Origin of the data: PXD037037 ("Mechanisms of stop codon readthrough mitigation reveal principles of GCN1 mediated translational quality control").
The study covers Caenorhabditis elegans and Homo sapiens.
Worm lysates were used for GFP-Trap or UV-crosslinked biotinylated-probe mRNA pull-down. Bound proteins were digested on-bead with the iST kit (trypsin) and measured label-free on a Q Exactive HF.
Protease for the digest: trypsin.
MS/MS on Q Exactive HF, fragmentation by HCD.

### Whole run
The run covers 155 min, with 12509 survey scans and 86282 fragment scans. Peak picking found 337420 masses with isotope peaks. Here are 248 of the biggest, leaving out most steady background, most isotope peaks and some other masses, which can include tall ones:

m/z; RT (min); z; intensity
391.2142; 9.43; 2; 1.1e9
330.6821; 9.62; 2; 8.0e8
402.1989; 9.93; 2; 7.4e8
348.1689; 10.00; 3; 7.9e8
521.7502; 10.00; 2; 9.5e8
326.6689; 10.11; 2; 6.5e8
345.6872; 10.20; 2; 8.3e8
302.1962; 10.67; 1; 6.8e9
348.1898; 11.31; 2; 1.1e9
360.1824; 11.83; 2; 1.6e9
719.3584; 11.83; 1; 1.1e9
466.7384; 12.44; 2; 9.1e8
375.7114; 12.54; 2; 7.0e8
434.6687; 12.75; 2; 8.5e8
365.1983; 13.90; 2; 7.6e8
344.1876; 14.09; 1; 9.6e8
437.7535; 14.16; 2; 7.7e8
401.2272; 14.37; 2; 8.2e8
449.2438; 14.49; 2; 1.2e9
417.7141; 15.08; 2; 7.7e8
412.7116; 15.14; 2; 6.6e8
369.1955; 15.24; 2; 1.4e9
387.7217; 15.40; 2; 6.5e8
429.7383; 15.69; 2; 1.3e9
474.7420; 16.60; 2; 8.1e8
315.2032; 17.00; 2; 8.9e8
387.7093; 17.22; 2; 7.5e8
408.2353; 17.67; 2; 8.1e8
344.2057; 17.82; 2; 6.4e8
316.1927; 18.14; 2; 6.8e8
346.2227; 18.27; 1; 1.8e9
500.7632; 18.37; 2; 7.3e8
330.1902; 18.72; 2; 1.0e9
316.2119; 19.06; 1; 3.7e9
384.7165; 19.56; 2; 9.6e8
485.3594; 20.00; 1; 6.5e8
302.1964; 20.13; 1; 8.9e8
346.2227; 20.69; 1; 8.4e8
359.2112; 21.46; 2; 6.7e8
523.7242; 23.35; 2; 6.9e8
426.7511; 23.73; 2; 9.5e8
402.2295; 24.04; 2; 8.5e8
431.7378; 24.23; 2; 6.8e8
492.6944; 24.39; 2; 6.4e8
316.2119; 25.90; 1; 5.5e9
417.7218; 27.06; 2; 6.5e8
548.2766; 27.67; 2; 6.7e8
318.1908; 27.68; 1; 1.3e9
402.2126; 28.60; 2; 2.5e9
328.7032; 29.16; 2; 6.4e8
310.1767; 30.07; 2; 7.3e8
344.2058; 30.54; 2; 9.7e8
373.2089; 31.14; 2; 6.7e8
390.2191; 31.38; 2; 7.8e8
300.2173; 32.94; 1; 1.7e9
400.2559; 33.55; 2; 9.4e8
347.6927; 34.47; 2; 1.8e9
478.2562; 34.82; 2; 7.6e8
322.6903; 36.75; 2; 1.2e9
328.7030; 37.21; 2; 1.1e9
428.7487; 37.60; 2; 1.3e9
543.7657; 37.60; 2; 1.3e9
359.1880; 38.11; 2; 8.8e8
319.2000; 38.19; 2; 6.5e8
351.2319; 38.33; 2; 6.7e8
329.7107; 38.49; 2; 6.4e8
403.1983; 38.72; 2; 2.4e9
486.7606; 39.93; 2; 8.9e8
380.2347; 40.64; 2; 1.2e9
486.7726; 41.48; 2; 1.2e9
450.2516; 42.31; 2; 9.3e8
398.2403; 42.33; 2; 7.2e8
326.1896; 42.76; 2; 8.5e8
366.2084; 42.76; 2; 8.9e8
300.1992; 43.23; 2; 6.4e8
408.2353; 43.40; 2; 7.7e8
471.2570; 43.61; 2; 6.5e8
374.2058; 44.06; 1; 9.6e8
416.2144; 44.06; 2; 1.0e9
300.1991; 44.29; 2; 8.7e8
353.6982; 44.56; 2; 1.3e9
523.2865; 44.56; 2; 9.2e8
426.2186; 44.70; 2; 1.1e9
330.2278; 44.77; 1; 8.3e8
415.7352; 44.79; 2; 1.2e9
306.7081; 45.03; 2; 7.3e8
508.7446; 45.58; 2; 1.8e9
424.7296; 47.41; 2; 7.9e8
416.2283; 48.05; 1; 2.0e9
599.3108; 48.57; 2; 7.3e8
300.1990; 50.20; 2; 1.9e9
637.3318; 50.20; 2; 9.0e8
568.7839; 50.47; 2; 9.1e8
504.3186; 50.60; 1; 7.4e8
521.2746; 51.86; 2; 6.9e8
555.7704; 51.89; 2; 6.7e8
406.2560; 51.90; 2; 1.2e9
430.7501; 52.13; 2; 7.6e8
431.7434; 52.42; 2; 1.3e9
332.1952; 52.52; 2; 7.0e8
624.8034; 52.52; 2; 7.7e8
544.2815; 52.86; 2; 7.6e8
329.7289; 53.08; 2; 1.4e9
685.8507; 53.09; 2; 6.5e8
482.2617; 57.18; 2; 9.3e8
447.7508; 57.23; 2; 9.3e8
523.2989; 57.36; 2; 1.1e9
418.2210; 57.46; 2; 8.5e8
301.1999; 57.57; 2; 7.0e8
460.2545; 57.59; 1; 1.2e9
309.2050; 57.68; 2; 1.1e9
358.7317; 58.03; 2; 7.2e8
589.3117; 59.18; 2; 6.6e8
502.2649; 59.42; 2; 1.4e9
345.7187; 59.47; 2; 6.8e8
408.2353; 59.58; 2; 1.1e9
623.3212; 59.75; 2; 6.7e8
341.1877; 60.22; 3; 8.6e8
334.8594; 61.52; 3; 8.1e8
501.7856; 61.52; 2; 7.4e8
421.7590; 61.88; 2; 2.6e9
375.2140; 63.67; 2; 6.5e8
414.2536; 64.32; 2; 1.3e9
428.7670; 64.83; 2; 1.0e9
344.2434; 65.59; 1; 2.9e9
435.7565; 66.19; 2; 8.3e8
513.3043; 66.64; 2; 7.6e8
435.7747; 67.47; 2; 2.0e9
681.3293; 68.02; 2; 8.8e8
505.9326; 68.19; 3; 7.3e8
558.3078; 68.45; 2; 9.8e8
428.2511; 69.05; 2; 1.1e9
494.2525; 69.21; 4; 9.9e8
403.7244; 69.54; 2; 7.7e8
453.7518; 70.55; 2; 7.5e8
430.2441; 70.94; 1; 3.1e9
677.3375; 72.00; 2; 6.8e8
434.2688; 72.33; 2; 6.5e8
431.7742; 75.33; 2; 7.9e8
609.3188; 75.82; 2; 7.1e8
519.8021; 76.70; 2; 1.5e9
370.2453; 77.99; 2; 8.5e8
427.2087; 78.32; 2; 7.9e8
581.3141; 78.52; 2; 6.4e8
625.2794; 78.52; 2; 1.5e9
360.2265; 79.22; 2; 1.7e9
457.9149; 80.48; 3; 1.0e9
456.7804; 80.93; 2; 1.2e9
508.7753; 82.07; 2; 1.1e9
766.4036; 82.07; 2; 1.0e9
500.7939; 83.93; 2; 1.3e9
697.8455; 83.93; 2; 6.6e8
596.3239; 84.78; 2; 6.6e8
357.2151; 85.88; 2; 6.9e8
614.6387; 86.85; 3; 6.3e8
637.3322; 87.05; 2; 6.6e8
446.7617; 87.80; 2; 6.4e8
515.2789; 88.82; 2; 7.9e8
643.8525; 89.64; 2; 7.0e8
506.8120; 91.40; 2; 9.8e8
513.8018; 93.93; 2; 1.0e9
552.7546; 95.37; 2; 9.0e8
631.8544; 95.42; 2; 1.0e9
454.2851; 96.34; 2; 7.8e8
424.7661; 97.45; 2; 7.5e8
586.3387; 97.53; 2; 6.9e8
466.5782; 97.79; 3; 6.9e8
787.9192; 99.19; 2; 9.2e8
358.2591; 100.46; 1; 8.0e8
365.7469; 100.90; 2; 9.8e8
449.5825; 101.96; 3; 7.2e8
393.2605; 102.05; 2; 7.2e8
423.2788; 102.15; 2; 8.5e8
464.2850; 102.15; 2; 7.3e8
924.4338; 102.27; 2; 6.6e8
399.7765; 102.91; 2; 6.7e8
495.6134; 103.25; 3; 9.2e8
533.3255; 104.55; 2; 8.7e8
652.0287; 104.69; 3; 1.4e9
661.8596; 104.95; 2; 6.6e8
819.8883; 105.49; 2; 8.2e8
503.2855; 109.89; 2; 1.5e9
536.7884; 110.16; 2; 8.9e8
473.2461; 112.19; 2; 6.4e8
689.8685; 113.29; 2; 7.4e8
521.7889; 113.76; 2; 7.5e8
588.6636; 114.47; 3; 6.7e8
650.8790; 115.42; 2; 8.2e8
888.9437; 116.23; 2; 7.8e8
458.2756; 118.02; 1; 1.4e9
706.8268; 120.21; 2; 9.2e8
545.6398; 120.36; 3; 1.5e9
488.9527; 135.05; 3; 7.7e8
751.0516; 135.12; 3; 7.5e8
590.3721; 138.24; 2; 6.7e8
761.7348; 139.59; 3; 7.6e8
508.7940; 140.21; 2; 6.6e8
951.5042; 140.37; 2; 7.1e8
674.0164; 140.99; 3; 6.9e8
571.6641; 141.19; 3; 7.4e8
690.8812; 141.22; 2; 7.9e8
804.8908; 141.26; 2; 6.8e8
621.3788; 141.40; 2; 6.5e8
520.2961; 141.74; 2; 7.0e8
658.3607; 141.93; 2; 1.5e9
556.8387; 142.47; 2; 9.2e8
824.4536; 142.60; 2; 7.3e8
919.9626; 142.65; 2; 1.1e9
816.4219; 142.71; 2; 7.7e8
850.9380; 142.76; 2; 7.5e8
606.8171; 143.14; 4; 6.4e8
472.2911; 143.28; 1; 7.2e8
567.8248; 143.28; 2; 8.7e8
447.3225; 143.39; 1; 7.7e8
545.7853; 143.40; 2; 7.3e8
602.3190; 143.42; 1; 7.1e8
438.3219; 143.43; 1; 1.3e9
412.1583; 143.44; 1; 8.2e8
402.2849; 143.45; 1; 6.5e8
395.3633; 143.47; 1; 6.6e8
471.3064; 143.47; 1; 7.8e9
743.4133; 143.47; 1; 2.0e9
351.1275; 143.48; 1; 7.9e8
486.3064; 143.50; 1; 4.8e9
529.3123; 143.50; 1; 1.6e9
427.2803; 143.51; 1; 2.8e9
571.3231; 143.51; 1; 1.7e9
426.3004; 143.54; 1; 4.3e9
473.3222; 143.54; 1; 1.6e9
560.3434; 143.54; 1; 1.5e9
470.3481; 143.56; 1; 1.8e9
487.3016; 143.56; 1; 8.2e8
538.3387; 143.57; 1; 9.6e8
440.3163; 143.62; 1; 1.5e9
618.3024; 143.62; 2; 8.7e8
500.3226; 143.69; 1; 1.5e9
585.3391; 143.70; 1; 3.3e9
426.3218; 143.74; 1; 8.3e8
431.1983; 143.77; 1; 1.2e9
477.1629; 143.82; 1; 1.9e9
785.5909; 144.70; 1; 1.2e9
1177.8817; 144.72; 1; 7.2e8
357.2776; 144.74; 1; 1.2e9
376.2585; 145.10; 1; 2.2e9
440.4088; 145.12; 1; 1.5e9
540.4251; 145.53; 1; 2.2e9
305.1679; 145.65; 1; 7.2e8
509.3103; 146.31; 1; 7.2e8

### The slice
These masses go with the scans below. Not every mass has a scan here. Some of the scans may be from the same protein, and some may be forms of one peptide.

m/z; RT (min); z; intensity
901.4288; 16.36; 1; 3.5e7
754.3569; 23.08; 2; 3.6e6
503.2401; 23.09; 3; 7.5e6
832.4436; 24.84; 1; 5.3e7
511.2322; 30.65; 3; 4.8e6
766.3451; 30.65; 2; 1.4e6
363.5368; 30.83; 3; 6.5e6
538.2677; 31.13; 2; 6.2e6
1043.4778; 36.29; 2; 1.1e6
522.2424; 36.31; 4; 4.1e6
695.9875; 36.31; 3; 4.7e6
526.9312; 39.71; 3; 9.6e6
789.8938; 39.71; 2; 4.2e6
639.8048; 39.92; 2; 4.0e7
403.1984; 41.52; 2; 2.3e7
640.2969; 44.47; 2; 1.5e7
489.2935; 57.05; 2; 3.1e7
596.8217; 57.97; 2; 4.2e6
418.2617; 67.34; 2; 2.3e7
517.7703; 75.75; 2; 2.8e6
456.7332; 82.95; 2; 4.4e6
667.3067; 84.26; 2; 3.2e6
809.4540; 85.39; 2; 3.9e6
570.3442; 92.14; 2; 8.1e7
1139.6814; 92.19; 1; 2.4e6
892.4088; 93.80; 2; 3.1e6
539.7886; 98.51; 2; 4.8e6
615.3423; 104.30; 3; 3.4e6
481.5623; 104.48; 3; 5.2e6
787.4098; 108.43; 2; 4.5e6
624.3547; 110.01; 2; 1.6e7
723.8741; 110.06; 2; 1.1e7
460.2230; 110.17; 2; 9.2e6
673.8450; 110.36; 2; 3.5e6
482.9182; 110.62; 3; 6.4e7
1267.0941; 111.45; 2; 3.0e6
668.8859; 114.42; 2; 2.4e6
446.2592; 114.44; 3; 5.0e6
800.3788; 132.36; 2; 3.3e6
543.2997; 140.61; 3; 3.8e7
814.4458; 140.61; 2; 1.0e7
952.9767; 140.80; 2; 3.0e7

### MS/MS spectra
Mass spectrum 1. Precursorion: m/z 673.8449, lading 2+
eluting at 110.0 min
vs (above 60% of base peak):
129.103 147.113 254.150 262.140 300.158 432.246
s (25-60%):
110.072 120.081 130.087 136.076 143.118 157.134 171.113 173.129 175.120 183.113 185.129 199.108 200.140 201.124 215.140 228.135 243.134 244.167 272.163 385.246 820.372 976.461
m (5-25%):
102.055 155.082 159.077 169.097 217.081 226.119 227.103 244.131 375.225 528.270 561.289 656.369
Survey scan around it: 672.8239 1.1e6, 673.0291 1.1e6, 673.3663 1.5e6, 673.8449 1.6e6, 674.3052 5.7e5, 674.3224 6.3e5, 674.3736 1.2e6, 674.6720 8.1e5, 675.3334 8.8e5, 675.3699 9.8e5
Candidate: LSAVGVDADAETAK
Probability: 90%
Fragment matches: 254.150 is b3-H2O, 147.113 is y1, 129.103 is y1-H2O, 183.113 is b2-H2O, 228.135 is internal-AVG, 976.461 is y10, 200.140 is y2-H2O, 201.124 is b2, 272.163 is b3, 820.372 is y8, 130.087 is y1-NH3, 173.129 is a2, 244.167 is a3, 102.055 is E immonium

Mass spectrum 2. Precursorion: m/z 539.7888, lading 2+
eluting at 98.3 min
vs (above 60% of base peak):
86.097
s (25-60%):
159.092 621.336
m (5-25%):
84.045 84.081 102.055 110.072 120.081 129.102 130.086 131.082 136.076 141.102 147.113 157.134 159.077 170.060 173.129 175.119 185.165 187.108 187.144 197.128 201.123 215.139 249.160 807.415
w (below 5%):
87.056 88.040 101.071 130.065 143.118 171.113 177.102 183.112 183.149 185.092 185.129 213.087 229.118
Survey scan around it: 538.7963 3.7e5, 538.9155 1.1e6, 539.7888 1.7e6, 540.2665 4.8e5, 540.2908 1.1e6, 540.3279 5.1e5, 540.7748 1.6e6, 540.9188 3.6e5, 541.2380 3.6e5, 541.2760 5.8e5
Candidate: SAIWPSYVR
Probability: 99%
Fragment matches: 86.097 is L/I immonium, 621.336 is y5, 159.092 is W immonium, 175.119 is y1, 136.076 is Y immonium, 807.415 is y6, 159.077 is b2, 157.134 is internal-AI-CO, 131.082 is a2, 185.092 is internal-PS, 185.129 is internal-AI

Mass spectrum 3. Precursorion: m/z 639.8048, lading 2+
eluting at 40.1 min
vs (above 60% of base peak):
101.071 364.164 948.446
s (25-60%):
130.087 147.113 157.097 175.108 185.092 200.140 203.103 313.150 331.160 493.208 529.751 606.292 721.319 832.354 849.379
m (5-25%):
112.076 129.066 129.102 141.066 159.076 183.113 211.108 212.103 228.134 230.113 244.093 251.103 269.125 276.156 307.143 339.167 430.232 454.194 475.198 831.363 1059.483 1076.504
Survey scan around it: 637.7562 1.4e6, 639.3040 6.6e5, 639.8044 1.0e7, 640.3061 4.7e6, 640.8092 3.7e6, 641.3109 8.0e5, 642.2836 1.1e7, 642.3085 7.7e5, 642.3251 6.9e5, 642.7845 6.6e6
Candidate: TTQVQDIEGC[+57.0215]K
Probability: 99%
Fragment matches: 101.071 is Q immonium, 364.164 is y3, 948.446 is y8, 175.108 is a2, 849.379 is y7, 130.087 is y1-NH3, 721.319 is y6, 185.092 is b2-H2O, 493.208 is y4, 313.150 is b3-H2O, 832.354 is y7-NH3, 529.751 is y9-H2O++, 606.292 is y5, 203.103 is b2, 147.113 is y1, 331.160 is b3, 200.140 is internal-QV-CO, 307.143 is y2, 1059.483 is y9-NH3, 129.102 is y1-H2O, 230.113 is internal-TQ, 1076.504 is y9, 228.134 is internal-QV, 475.198 is y4-H2O, 244.093 is internal-QD, 831.363 is y7-H2O, 212.103 is internal-TQ-H2O, 430.232 is b4

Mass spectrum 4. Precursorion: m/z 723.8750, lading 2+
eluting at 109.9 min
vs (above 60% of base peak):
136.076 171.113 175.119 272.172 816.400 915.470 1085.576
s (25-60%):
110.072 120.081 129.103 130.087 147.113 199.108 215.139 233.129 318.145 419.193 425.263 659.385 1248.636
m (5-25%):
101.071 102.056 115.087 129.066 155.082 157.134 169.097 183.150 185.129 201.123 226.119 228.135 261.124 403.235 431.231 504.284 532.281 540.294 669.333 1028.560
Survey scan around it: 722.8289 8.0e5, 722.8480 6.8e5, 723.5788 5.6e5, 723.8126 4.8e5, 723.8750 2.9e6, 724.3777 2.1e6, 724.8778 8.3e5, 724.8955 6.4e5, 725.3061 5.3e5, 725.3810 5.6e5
Candidate: TPYGIVFEDIHR
Probability: 99%
Fragment matches: 136.076 is Y immonium, 915.470 is y7, 175.119 is y1, 1085.576 is y9, 171.113 is a2, 816.400 is y6, 120.081 is F immonium, 110.072 is H immonium, 1248.636 is y10, 199.108 is b2, 419.193 is b4, 425.263 is y3, 233.129 is internal-PY-CO, 318.145 is internal-PYG, 261.124 is internal-PY, 102.056 is E immonium, 504.284 is a5, 669.333 is y5, 1028.560 is y8, 431.231 is internal-PYGI, 532.281 is b5, 540.294 is y4

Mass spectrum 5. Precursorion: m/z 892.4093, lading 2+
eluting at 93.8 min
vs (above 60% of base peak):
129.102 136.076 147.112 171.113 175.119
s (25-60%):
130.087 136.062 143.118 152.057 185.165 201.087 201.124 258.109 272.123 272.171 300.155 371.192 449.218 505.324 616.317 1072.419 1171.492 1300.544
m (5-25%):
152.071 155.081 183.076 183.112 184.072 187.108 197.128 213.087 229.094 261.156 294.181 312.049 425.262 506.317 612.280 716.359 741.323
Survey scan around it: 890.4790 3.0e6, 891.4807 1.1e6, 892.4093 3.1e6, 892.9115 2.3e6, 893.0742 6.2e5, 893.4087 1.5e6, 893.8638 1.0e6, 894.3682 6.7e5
Candidate: VAEALEVDTDEYGMNK
Probability: 99%
Fragment matches: 171.113 is b2, 129.102 is y1-H2O, 147.112 is y1, 136.076 is Y immonium, 201.087 is internal-AE, 1171.492 is y10, 272.123 is internal-AEA, 300.155 is b3, 143.118 is a2, 449.218 is y4, 1072.419 is y9, 1300.544 is y11, 130.087 is y1-NH3, 371.192 is b4, 261.156 is y2, 741.323 is y6, 612.280 is y5, 183.076 is internal-AE-H2O

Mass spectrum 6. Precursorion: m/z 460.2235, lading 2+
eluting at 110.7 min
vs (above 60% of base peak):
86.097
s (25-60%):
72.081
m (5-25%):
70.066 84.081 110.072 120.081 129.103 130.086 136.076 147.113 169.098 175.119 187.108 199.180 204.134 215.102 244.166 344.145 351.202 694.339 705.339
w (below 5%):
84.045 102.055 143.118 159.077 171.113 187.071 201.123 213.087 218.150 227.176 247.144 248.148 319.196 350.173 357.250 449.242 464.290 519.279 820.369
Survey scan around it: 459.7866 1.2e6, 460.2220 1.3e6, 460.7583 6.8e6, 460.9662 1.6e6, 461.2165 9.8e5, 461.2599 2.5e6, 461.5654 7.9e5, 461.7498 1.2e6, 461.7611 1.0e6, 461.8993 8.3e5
Candidate: VDADAETAK
Probability: 99%
Fragment matches: 72.081 is V immonium, 129.103 is y1-H2O, 147.113 is y1, 187.108 is a2, 84.081 is K-NH3 immonium, 215.102 is b2, 130.086 is y1-NH3, 705.339 is y7, 820.369 is y8, 201.123 is y2-NH3, 319.196 is y3, 218.150 is y2, 84.045 is E-H2O immonium, 519.279 is y5, 102.055 is E immonium

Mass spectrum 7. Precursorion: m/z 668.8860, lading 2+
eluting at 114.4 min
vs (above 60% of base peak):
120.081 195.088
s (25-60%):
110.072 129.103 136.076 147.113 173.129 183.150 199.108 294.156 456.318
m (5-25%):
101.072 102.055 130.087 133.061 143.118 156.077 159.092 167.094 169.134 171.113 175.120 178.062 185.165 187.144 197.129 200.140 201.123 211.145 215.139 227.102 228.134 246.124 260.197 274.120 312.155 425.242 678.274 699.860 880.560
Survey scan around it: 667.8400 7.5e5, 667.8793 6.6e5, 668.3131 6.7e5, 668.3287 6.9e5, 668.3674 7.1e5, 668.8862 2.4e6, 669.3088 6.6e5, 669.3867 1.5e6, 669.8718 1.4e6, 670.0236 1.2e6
Candidate: GHVYPDVLPVLK
Probability: 99%
Fragment matches: 195.088 is b2, 294.156 is b3, 136.076 is Y immonium, 147.113 is y1, 110.072 is H immonium, 456.318 is y4, 129.103 is y1-H2O, 183.150 is internal-LP-CO, 130.087 is y1-NH3, 260.197 is y2, 197.129 is internal-PV, 312.155 is internal-PDV, 211.145 is internal-LP, 167.094 is a2, 169.134 is internal-PV-CO, 425.242 is internal-PDVL

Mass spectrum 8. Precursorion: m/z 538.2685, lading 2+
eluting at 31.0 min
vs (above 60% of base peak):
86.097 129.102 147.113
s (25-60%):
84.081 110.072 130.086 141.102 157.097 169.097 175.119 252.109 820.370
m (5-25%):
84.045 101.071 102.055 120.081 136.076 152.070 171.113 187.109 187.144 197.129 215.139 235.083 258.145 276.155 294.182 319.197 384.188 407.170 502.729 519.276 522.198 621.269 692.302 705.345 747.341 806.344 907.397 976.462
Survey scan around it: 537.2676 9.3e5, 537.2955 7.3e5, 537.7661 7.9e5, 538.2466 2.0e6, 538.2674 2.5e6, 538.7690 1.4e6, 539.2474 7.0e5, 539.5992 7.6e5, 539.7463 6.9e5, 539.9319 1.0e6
Relative to scan 6, this peptide measures about 156.09 Da heavier. The peaks in common include that scan's y1, y3, y5, y7 and y8.
Candidate: VGVDADAETAK
Probability: 99%
Fragment matches: 129.102 is a2, 147.113 is y1, 84.081 is K-NH3 immonium, 130.086 is y1-NH3, 157.097 is b2, 820.370 is y8, 102.055 is E immonium, 976.462 is y10, 319.197 is y3, 705.345 is y7, 84.045 is E-H2O immonium, 519.276 is y5

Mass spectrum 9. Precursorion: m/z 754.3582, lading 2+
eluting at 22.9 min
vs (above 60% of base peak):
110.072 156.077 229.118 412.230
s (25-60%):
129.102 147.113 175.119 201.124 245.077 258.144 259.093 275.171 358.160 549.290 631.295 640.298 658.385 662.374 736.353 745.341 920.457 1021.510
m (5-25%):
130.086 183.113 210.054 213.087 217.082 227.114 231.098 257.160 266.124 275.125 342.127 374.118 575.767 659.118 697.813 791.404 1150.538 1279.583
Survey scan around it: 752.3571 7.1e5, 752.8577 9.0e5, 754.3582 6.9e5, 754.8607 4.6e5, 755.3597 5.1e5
Candidate: LDEETEELHHQK
Probability: 99%
Fragment matches: 229.118 is b2, 110.072 is H immonium, 412.230 is y3, 1021.510 is y8, 549.290 is y4, 147.113 is y1, 129.102 is y1-H2O, 201.124 is a2, 920.457 is y7, 258.144 is y2-NH3, 358.160 is b3, 245.077 is internal-DE, 275.171 is y2, 631.295 is y10-H2O++, 259.093 is internal-EE, 640.298 is y10++, 662.374 is y5, 745.341 is precursor-H2O++, 791.404 is y6, 266.124 is internal-HQ, 275.125 is internal-HH, 374.118 is internal-DEE, 697.813 is y11++, 257.160 is y2-H2O, 231.098 is internal-ET, 213.087 is internal-ET-H2O, 217.082 is internal-DE-CO, 1150.538 is y9, 1279.583 is y10, 130.086 is y1-NH3

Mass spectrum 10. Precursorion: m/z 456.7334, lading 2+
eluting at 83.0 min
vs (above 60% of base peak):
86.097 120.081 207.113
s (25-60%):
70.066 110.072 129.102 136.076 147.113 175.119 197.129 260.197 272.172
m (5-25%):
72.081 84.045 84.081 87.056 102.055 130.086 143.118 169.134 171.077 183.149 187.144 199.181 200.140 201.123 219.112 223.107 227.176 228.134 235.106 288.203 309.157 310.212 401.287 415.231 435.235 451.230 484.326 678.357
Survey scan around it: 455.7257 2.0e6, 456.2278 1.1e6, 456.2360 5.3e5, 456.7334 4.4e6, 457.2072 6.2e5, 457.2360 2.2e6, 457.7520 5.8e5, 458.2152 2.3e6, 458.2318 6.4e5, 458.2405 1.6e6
Candidate: not identified

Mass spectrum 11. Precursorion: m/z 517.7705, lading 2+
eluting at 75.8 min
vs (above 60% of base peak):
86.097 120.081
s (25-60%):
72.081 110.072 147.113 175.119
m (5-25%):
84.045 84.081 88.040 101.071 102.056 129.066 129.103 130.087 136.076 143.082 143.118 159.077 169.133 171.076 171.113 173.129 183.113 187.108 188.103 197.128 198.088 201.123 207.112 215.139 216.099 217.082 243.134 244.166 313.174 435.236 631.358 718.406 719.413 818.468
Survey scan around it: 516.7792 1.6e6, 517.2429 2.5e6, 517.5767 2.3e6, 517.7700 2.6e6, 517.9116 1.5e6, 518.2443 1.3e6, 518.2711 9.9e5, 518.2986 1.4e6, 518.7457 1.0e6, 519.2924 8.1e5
Candidate: TDLANTMLR
Probability: 85%
Fragment matches: 86.097 is L/I immonium, 175.119 is y1, 217.082 is b2, 818.468 is y7, 88.040 is D immonium

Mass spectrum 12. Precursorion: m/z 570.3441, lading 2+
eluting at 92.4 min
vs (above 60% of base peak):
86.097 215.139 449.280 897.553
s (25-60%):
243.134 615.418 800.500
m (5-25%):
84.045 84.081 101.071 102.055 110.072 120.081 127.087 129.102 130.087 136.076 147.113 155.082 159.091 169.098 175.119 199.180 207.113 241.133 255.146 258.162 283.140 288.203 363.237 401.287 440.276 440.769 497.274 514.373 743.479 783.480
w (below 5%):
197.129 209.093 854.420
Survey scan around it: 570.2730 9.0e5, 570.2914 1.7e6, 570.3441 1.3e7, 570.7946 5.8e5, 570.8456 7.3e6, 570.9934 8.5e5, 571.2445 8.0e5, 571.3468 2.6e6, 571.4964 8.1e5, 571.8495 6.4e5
Candidate: IEPGQTLIIR
Probability: 99%
Fragment matches: 86.097 is L/I immonium, 897.553 is y8, 449.280 is y8++, 215.139 is a2, 800.500 is y7, 615.418 is y5, 243.134 is b2, 175.119 is y1, 283.140 is internal-PGQ, 743.479 is y6, 155.082 is internal-PG, 514.373 is y4, 288.203 is y2, 101.071 is Q immonium, 401.287 is y3, 440.769 is y8-NH3++, 440.276 is y8-H2O++, 102.055 is E immonium, 127.087 is internal-PG-CO, 363.237 is y6-H2O++, 783.480 is y7-NH3, 84.045 is E-H2O immonium, 497.274 is internal-PGQTL

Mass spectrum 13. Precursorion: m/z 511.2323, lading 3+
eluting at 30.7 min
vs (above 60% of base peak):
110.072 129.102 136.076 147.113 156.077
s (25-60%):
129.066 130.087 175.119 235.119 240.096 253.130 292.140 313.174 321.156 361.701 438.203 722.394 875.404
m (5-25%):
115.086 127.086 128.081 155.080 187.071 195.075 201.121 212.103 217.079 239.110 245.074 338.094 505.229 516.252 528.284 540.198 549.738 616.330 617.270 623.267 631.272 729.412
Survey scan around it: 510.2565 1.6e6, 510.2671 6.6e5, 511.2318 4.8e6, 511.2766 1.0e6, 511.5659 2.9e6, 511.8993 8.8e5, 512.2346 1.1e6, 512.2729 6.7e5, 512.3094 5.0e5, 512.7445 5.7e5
Candidate: QQDEGVSDRTYPH
Probability: 85%
Fragment matches: 110.072 is H immonium, 136.076 is Y immonium, 156.077 is y1, 253.130 is y2, 235.119 is y2-H2O, 240.096 is b2-NH3, 438.203 is y7++, 875.404 is y7, 505.229 is precursor-H2O+++, 516.252 is y9++, 631.272 is b11-H2O++, 549.738 is b10-H2O++, 540.198 is b5-H2O, 239.110 is b2-H2O

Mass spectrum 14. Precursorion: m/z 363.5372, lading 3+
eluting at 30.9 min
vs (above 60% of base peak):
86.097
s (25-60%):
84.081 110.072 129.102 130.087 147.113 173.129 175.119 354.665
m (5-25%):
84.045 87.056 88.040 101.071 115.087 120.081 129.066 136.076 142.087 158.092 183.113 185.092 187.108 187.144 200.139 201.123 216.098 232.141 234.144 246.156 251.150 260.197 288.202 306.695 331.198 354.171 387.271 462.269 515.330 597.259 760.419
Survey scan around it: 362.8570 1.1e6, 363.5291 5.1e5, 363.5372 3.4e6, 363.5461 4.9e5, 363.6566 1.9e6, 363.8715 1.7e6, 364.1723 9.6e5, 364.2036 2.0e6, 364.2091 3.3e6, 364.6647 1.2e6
Candidate: TNINK[+58.0055]EALK
Probability: 70%
Fragment matches: 86.097 is L/I immonium, 147.113 is y1, 84.081 is K-NH3 immonium, 129.102 is y1-H2O, 130.087 is y1-NH3, 84.045 is E-H2O immonium, 87.056 is N immonium, 760.419 is y6, 216.098 is b2, 260.197 is y2

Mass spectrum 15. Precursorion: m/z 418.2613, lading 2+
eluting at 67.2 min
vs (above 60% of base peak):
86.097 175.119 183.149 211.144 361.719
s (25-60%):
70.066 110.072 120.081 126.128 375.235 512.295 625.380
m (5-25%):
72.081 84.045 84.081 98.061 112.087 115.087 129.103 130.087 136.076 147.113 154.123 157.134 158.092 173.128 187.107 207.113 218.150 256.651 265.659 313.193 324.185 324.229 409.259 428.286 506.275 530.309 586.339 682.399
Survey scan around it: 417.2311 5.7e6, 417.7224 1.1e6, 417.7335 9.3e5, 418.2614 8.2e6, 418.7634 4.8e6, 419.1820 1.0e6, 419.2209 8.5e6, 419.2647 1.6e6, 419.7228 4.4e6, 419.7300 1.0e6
Candidate: IPLHTVR
Probability: 75%
Fragment matches: 183.149 is a2, 86.097 is L/I immonium, 361.719 is y6++, 211.144 is b2, 175.119 is y1, 512.295 is y4, 110.072 is H immonium, 70.066 is P immonium, 375.235 is y3, 625.380 is y5, 256.651 is y4++, 72.081 is V immonium, 324.229 is b3, 313.193 is y5++, 158.092 is y1-NH3, 409.259 is precursor-H2O++, 112.087 is R-NH3 immonium

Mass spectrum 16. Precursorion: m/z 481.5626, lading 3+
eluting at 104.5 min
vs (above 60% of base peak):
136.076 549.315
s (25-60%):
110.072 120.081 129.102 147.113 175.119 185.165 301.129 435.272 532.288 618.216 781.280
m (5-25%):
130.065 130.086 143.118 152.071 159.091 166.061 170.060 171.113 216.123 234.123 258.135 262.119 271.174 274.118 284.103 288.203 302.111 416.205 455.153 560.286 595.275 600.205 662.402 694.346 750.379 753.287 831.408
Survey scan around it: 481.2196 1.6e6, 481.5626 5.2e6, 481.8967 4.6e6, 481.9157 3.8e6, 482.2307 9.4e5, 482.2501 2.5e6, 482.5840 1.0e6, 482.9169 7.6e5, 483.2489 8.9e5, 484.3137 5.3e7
Candidate: YHSDDYINFLR
Probability: 99%
Fragment matches: 549.315 is y4, 136.076 is Y immonium, 175.119 is y1, 110.072 is H immonium, 120.081 is F immonium, 301.129 is b2, 618.216 is b5, 781.280 is b6, 532.288 is y4-NH3, 435.272 is y3, 288.203 is y2, 753.287 is a6, 234.123 is internal-NF-CO, 271.174 is y2-NH3, 662.402 is y5, 600.205 is b5-H2O, 455.153 is internal-HSDD, 262.119 is internal-NF

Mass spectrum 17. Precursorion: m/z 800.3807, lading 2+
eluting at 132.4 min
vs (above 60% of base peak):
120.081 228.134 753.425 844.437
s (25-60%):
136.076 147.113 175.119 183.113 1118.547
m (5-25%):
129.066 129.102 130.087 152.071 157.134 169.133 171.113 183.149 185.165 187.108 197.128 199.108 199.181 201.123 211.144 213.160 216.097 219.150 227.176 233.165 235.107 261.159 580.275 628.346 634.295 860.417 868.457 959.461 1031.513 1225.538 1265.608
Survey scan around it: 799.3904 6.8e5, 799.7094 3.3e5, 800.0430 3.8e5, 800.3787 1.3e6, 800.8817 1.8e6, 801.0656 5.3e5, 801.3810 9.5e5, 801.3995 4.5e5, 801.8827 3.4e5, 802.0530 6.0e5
Candidate: no peptide assigned

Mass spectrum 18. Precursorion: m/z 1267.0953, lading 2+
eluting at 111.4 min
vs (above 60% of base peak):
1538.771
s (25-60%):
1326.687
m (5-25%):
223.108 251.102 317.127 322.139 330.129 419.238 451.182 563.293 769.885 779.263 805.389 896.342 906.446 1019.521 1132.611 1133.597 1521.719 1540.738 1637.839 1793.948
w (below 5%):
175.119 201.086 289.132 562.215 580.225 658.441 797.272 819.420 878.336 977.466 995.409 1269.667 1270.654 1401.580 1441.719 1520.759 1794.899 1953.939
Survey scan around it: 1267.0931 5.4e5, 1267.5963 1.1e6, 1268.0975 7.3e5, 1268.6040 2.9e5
Candidate: SYAEEC[+57.0215]GVVPDGHIITNQGSPFR
Probability: 99%
Fragment matches: 1538.771 is y14, 1326.687 is y12, 1637.839 is y15, 1019.521 is y9, 906.446 is y8, 317.127 is internal-C[+57.0215]GV, 1132.611 is y10, 896.342 is b8, 1793.948 is y17, 769.885 is y14++, 419.238 is y3, 251.102 is b2, 223.108 is a2, 779.263 is b7-H2O, 563.293 is y5, 322.139 is b3, 330.129 is internal-AEE, 451.182 is b4, 805.389 is y7, 797.272 is b7, 580.225 is b5, 201.086 is internal-AE, 995.409 is b9, 1269.667 is y11, 1441.719 is y13, 175.119 is y1, 1953.939 is y18, 878.336 is b8-H2O, 1520.759 is y14-H2O, 1401.580 is b13, 562.215 is b5-H2O, 819.420 is y15++

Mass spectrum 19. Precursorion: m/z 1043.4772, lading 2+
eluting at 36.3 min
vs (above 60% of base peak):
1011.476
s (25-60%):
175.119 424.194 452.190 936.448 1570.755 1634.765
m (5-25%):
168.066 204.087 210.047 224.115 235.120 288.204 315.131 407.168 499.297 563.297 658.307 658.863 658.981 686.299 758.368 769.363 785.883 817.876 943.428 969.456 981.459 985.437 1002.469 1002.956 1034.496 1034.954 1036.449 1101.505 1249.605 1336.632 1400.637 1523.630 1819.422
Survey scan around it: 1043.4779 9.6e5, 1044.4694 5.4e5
Candidate: AENHPHSSQLYGSDM[+15.9949]QIR
Probability: 99%
Fragment matches: 1011.476 is precursor-CH4SO++, 424.194 is a4, 1570.755 is y14-CH4SO, 452.190 is b4, 1634.765 is y14, 175.119 is y1, 499.297 is y4-CH4SO, 785.883 is y14-CH4SO++, 288.204 is y2, 817.876 is y14++, 1034.954 is precursor-NH3++, 943.428 is y16++, 686.299 is b6, 563.297 is y4, 1101.505 is b10, 1400.637 is y12, 985.437 is y8, 658.307 is a6, 769.363 is y13++, 1523.630 is b14, 315.131 is b3

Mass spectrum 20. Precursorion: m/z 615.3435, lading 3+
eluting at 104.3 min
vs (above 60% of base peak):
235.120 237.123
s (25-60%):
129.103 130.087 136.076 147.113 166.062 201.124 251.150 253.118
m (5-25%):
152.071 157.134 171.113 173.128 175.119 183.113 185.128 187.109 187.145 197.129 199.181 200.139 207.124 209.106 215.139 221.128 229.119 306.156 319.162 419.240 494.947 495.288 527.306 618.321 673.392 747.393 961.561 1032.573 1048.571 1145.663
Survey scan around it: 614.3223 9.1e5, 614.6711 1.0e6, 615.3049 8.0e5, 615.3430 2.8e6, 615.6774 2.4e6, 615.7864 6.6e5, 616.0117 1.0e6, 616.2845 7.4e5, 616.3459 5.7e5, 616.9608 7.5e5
Candidate: TYP[+15.9949]HAIIAGIDRYPLK
Probability: 20%
Competing matches: TYPH[+15.9949]AIIAGIDRYPLK, probability 10%
Fragment matches for the leading candidate: 237.123 is a2, 147.113 is y1, 136.076 is Y immonium, 129.103 is y1-H2O, 130.087 is y1-NH3, 961.561 is y8, 1032.573 is y9, 1145.663 is y10, 527.306 is y14+++

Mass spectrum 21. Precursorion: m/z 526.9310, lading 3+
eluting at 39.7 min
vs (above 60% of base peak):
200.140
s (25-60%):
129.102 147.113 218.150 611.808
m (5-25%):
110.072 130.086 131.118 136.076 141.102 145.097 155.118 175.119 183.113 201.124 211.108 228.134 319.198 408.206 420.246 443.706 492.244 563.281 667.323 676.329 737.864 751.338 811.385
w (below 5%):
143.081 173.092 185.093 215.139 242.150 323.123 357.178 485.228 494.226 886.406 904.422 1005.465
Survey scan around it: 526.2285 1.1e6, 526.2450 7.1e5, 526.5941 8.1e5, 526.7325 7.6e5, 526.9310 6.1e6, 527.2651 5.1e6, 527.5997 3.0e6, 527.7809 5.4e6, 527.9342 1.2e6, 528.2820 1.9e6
Candidate: NIEPADREAYTTAK
Probability: 99%
Fragment matches: 200.140 is a2, 611.808 is y11++, 129.102 is y1-H2O, 147.113 is y1, 218.150 is y2, 136.076 is Y immonium, 130.086 is y1-NH3, 667.323 is y12-H2O++, 228.134 is b2, 676.329 is y12++, 201.124 is y2-NH3, 211.108 is b2-NH3, 319.198 is y3, 408.206 is y11+++, 563.281 is y10++, 145.097 is internal-TA-CO, 420.246 is y4, 357.178 is b3, 173.092 is internal-TA

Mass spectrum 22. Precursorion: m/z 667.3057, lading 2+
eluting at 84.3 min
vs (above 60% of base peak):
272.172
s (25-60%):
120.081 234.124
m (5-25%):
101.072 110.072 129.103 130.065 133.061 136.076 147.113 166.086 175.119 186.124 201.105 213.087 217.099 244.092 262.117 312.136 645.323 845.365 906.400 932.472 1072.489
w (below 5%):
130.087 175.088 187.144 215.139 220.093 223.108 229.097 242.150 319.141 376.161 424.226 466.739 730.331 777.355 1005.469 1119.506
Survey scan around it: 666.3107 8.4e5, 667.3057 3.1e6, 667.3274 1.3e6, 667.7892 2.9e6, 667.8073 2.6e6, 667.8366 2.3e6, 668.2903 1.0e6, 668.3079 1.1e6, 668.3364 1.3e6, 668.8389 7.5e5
Candidate: NFGGIDVDEDPR
Probability: 99%
Fragment matches: 272.172 is y2, 234.124 is a2, 120.081 is F immonium, 175.119 is y1, 262.117 is b2, 1072.489 is y10, 845.365 is y7, 213.087 is internal-DP, 376.161 is b4, 319.141 is b3, 730.331 is y6

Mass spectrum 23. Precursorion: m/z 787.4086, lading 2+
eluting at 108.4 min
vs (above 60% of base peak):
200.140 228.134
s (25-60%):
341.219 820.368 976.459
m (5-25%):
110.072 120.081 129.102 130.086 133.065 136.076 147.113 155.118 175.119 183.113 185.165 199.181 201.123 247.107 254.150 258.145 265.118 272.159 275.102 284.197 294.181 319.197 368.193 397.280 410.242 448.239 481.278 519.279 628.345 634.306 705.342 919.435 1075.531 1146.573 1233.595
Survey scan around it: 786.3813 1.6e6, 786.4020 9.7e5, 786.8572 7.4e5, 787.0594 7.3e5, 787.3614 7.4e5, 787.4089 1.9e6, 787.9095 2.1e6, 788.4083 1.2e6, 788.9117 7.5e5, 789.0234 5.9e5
Relative to scan 1, the neutral mass is about 227.13 Da heavier. The peaks in common include scan 1's y1, y8 and y10.
Candidate: NILSAVGVDADAETAK
Probability: 99%
Fragment matches: 200.140 is a2, 228.134 is b2, 976.459 is y10, 820.368 is y8, 341.219 is b3, 705.342 is y7, 147.113 is y1, 129.102 is y1-H2O, 519.279 is y5, 1233.595 is y13, 1075.531 is y11, 254.150 is internal-LSA-H2O, 319.197 is y3, 201.123 is y2-NH3, 481.278 is b5-H2O, 272.159 is internal-LSA, 410.242 is b4-H2O, 1146.573 is y12, 919.435 is y9, 634.306 is y6, 130.086 is y1-NH3, 258.145 is internal-SAV, 448.239 is y4

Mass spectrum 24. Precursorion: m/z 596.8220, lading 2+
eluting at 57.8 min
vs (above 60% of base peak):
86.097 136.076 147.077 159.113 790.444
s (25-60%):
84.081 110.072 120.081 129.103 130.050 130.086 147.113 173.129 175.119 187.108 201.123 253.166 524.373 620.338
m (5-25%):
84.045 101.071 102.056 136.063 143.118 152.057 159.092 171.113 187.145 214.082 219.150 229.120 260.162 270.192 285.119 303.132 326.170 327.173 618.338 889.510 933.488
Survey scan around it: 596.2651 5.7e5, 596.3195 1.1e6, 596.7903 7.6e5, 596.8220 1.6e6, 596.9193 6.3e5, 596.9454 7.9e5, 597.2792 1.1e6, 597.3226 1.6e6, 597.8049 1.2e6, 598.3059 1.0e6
Candidate: GSSAVGLTASVSR with an M+1 precursor
Probability: 80%
Fragment matches: 86.097 is L/I immonium, 790.444 is y8, 175.119 is y1, 620.338 is y6, 285.119 is b4-H2O, 889.510 is y9, 214.082 is b3-H2O, 303.132 is b4

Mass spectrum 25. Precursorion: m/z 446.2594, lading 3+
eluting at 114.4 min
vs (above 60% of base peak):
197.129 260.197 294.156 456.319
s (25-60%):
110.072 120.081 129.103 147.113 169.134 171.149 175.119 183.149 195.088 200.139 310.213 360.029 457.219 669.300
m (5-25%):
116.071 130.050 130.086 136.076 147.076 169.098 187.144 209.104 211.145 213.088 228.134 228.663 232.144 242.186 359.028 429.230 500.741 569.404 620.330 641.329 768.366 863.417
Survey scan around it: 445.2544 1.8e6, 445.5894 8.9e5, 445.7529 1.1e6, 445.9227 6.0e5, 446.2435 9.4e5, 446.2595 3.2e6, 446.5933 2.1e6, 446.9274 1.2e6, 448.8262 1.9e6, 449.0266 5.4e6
The same neutral mass as scan 7, at another charge and at about the same time. The peaks in common include that scan's b2, b3, y1, y2 and y4.
Candidate: GHVYPDVLPVLK
Probability: 99%
Fragment matches: 294.156 is b3, 456.319 is y4, 260.197 is y2, 197.129 is internal-PV, 195.088 is b2, 110.072 is H immonium, 457.219 is b4, 169.134 is internal-PV-CO, 147.113 is y1, 129.103 is y1-H2O, 183.149 is internal-LP-CO, 669.300 is b6, 310.213 is internal-VLP, 136.076 is Y immonium, 211.145 is internal-LP, 228.663 is y4++, 768.366 is b7, 130.086 is y1-NH3, 213.088 is internal-PD, 569.404 is y5, 242.186 is y2-H2O

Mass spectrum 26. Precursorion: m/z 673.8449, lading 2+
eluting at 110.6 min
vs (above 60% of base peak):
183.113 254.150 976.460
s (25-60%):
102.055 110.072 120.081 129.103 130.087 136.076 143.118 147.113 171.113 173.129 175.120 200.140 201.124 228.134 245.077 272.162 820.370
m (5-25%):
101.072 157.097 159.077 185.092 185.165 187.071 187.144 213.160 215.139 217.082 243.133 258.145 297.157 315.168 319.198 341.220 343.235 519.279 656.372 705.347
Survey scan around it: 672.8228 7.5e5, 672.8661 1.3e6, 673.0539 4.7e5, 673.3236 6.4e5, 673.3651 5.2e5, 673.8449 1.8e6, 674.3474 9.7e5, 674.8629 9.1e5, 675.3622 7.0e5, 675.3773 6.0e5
The same precursor as scan 1. Recurring here: scan 1's b2, b3, y1, y8 and y10.
Candidate: LSAVGVDADAETAK
Probability: 99%
Fragment matches: 254.150 is b3-H2O, 976.460 is y10, 183.113 is b2-H2O, 228.134 is internal-AVG, 129.103 is y1-H2O, 147.113 is y1, 201.124 is b2, 200.140 is y2-H2O, 272.162 is b3, 143.118 is internal-AV-CO, 820.370 is y8, 171.113 is internal-AV, 173.129 is a2, 130.087 is y1-NH3, 102.055 is E immonium, 319.198 is y3, 519.279 is y5, 159.077 is internal-SA, 705.347 is y7, 187.071 is internal-DA, 157.097 is internal-VG, 315.168 is internal-SAVG, 258.145 is internal-SAV

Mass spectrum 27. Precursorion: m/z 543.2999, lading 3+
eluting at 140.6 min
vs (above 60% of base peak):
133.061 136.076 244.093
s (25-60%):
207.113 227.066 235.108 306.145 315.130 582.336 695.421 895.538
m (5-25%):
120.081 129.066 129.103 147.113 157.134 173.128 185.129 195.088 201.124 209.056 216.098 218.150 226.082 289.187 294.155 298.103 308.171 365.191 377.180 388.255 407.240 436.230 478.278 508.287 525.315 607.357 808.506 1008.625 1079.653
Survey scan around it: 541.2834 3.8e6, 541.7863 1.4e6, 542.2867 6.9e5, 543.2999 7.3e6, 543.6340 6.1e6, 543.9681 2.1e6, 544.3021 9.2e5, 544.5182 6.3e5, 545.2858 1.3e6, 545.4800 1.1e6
Candidate: DQAAYALSILGHVAAK
Probability: 99%
Fragment matches: 244.093 is b2, 136.076 is Y immonium, 306.145 is internal-AAY, 235.108 is internal-AY, 695.421 is y7, 582.336 is y6, 895.538 is y9, 315.130 is b3, 207.113 is internal-AY-CO, 227.066 is b2-NH3, 1008.625 is y10, 226.082 is b2-H2O, 808.506 is y8, 201.124 is y2-NH3, 289.187 is y3, 147.113 is y1, 377.180 is internal-AAYA, 388.255 is y4, 298.103 is b3-NH3, 308.171 is internal-LGH, 195.088 is internal-GH, 157.134 is internal-AL-CO, 294.155 is internal-GHV, 218.150 is y2, 525.315 is y5, 508.287 is y5-NH3, 365.191 is internal-GHVA, 129.103 is y1-H2O, 1079.653 is y11, 216.098 is a2, 185.129 is internal-AL, 407.240 is internal-LGHV

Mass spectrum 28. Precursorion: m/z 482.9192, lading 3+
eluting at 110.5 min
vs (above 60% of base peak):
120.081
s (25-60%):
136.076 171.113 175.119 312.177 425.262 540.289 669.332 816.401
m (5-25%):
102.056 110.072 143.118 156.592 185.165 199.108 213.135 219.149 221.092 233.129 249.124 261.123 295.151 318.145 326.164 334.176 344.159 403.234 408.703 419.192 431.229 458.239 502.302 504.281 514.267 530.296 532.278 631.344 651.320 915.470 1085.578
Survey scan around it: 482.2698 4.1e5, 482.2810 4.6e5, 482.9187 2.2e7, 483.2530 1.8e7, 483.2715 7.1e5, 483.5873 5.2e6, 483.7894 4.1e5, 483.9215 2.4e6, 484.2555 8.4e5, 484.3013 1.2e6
Same neutral mass as scan 4, in a different charge state. Shared peaks include scan 4's b5, y1, y3, y4, y5, y6, y7 and y9.
Candidate: TPYGIVFEDIHR
Probability: 99%
Fragment matches: 120.081 is F immonium, 816.401 is y6, 540.289 is y4, 175.119 is y1, 669.332 is y5, 425.262 is y3, 136.076 is Y immonium, 171.113 is a2, 312.177 is y2, 233.129 is internal-PY-CO, 318.145 is internal-PYG, 915.470 is y7, 431.229 is internal-PYGI, 102.056 is E immonium, 419.192 is b4, 532.278 is b5, 110.072 is H immonium, 199.108 is b2, 504.281 is a5, 221.092 is internal-YG, 261.123 is internal-PY, 408.703 is y6++, 334.176 is a3, 530.296 is internal-PYGIV, 651.320 is y5-H2O, 213.135 is y3++, 631.344 is b6, 156.592 is y2++, 326.164 is y5-H2O++, 1085.578 is y9, 295.151 is y2-NH3, 458.239 is y7++, 344.159 is b3-H2O, 514.267 is b5-H2O

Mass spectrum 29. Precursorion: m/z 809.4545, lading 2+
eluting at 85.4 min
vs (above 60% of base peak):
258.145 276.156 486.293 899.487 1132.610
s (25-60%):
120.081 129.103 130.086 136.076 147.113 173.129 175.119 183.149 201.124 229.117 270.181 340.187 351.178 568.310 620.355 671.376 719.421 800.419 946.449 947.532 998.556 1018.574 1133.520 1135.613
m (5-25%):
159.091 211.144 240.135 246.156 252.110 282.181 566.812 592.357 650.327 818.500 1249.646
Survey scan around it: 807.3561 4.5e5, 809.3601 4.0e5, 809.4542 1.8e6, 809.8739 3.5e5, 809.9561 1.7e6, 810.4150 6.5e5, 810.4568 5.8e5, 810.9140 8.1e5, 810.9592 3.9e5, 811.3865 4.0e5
Candidate: LGVVNHVVEANPIEK
Probability: 99%
Fragment matches: 1132.610 is b11, 486.293 is y4, 258.145 is y2-H2O, 899.487 is y8, 276.156 is y2, 147.113 is y1, 270.181 is b3, 620.355 is b6, 719.421 is b7, 183.149 is internal-PI-CO, 129.103 is y1-H2O, 201.124 is internal-VE-CO, 998.556 is y9, 130.086 is y1-NH3, 340.187 is internal-PIE, 1018.574 is b10, 800.419 is y7, 671.376 is y6, 1135.613 is y10, 947.532 is b9, 229.117 is internal-VE, 568.310 is y10++, 351.178 is internal-VNH, 1249.646 is y11, 818.500 is b8, 566.812 is b11++, 252.110 is internal-NH, 592.357 is a6, 211.144 is internal-PI

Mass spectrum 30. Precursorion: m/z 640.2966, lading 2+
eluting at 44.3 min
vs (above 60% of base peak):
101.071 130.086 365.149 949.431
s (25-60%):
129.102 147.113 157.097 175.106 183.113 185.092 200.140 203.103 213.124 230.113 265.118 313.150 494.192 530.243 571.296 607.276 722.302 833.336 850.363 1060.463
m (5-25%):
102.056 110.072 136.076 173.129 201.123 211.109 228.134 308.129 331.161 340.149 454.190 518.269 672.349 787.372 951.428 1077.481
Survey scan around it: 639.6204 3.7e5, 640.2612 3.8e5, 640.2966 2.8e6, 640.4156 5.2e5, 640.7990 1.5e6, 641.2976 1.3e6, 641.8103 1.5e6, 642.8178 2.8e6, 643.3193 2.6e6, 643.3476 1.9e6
Candidate: not identified

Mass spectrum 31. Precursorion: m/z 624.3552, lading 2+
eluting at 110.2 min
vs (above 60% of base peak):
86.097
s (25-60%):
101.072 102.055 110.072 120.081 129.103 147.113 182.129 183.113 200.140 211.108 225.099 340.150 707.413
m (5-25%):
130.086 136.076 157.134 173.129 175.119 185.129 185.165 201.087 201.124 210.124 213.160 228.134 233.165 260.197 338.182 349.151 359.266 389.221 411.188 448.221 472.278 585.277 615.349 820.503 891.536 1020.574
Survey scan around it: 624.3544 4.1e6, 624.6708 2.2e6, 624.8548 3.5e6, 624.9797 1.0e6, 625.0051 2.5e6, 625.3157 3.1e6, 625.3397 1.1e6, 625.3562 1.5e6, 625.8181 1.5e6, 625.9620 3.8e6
Candidate: QVEAINSFVLK
Probability: 99%
Fragment matches: 86.097 is L/I immonium, 120.081 is F immonium, 200.140 is a2, 147.113 is y1, 129.103 is y1-H2O, 102.055 is E immonium, 340.150 is b3-NH3, 707.413 is y6, 101.072 is a1, 211.108 is b2-NH3, 260.197 is y2, 130.086 is y1-NH3, 1020.574 is y9, 228.134 is b2, 157.134 is internal-AI-CO, 185.165 is internal-VL-CO, 615.349 is precursor-H2O++, 210.124 is b2-H2O, 891.536 is y8, 349.151 is internal-NSF, 201.087 is internal-EA, 448.221 is internal-NSFV, 411.188 is b4-NH3, 820.503 is y7, 185.129 is internal-AI, 359.266 is y3, 213.160 is internal-VL

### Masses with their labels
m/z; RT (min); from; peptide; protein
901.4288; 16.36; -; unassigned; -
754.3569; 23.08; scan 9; LDEETEELHHQK; mbf-1
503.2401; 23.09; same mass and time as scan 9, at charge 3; LDEETEELHHQK; mbf-1
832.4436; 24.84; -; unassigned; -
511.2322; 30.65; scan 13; QQDEGVSDRTYPH; rpl-27
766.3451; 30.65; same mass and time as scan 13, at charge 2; QQDEGVSDRTYPH; rpl-27
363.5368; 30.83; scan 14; TNINK[+58.0055]EALK (uncertain); rpl-27, if the peptide is right
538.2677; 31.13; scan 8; VGVDADAETAK; rplp-2.2
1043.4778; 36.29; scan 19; AENHPHSSQLYGSDM[+15.9949]QIR; Growth hormone-inducible transmembrane protein (P91373)
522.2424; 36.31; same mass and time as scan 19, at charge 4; AENHPHSSQLYGSDM[+15.9949]QIR; Growth hormone-inducible transmembrane protein (P91373)
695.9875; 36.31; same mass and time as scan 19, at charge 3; AENHPHSSQLYGSDM[+15.9949]QIR; Growth hormone-inducible transmembrane protein (P91373)
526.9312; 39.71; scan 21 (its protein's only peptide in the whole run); NIEPADREAYTTAK; daf-31 (rests on one peptide)
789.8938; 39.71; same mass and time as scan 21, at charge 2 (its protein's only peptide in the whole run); NIEPADREAYTTAK; daf-31 (rests on one peptide)
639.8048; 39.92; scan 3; TTQVQDIEGC[+57.0215]K; ucr-2.3
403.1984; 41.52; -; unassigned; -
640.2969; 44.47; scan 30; unassigned; -
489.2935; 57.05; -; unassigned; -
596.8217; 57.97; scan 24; GSSAVGLTASVSR with an M+1 precursor (uncertain); -
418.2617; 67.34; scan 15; IPLHTVR (uncertain); -
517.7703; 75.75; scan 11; TDLANTMLR; EIF3k (Q9U367)
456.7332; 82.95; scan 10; unassigned; -
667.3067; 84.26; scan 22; NFGGIDVDEDPR; csn-1
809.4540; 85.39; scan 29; LGVVNHVVEANPIEK; ech-5
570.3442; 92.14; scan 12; IEPGQTLIIR; lec-3
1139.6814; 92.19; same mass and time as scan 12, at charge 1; IEPGQTLIIR; lec-3
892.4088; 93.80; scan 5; VAEALEVDTDEYGMNK; nfx-1
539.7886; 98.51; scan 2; SAIWPSYVR; Growth hormone-inducible transmembrane protein (P91373)
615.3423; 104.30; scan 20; TYP[+15.9949]HAIIAGIDRYPLK (only a guess); rpl-27, if the peptide is right
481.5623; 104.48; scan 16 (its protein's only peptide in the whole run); YHSDDYINFLR; hda-3 (rests on one peptide)
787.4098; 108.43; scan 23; NILSAVGVDADAETAK; rplp-2.2
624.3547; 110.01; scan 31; QVEAINSFVLK; csn-6
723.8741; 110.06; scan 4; TPYGIVFEDIHR; ucr-2.3
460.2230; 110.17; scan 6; VDADAETAK; rplp-2.2
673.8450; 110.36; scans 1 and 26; LSAVGVDADAETAK; rplp-2.2
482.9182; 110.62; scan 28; TPYGIVFEDIHR; ucr-2.3
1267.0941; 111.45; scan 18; SYAEEC[+57.0215]GVVPDGHIITNQGSPFR; ucr-2.3
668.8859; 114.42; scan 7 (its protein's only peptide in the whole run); GHVYPDVLPVLK; F58H1.3 (rests on one peptide)
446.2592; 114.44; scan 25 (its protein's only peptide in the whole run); GHVYPDVLPVLK; F58H1.3 (rests on one peptide)
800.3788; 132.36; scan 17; unassigned; -
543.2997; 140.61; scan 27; DQAAYALSILGHVAAK; ucr-2.3
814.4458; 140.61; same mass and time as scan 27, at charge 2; DQAAYALSILGHVAAK; ucr-2.3
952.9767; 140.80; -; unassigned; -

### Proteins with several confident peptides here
- Scans 1, 6, 8, 23 and 26: 4 peptides of Large ribosomal subunit protein P2 (rplp-2.2, Q9U1X9). These scans cover residues 25-40 of its 110 residues.
- Scans 2 and 19: 2 peptides of Growth hormone-inducible transmembrane protein (CELE_K11H12.8, P91373). These scans cover residues 102-110 and 290-307 of its 342 residues.
- Scans 3, 4, 18, 27 and 28: 4 peptides of Peptidase M16 N-terminal domain-containing protein (ucr-2.3, Q9TZ33). These scans cover residues 111-126, 149-160, 214-236 and 342-352 of its 427 residues.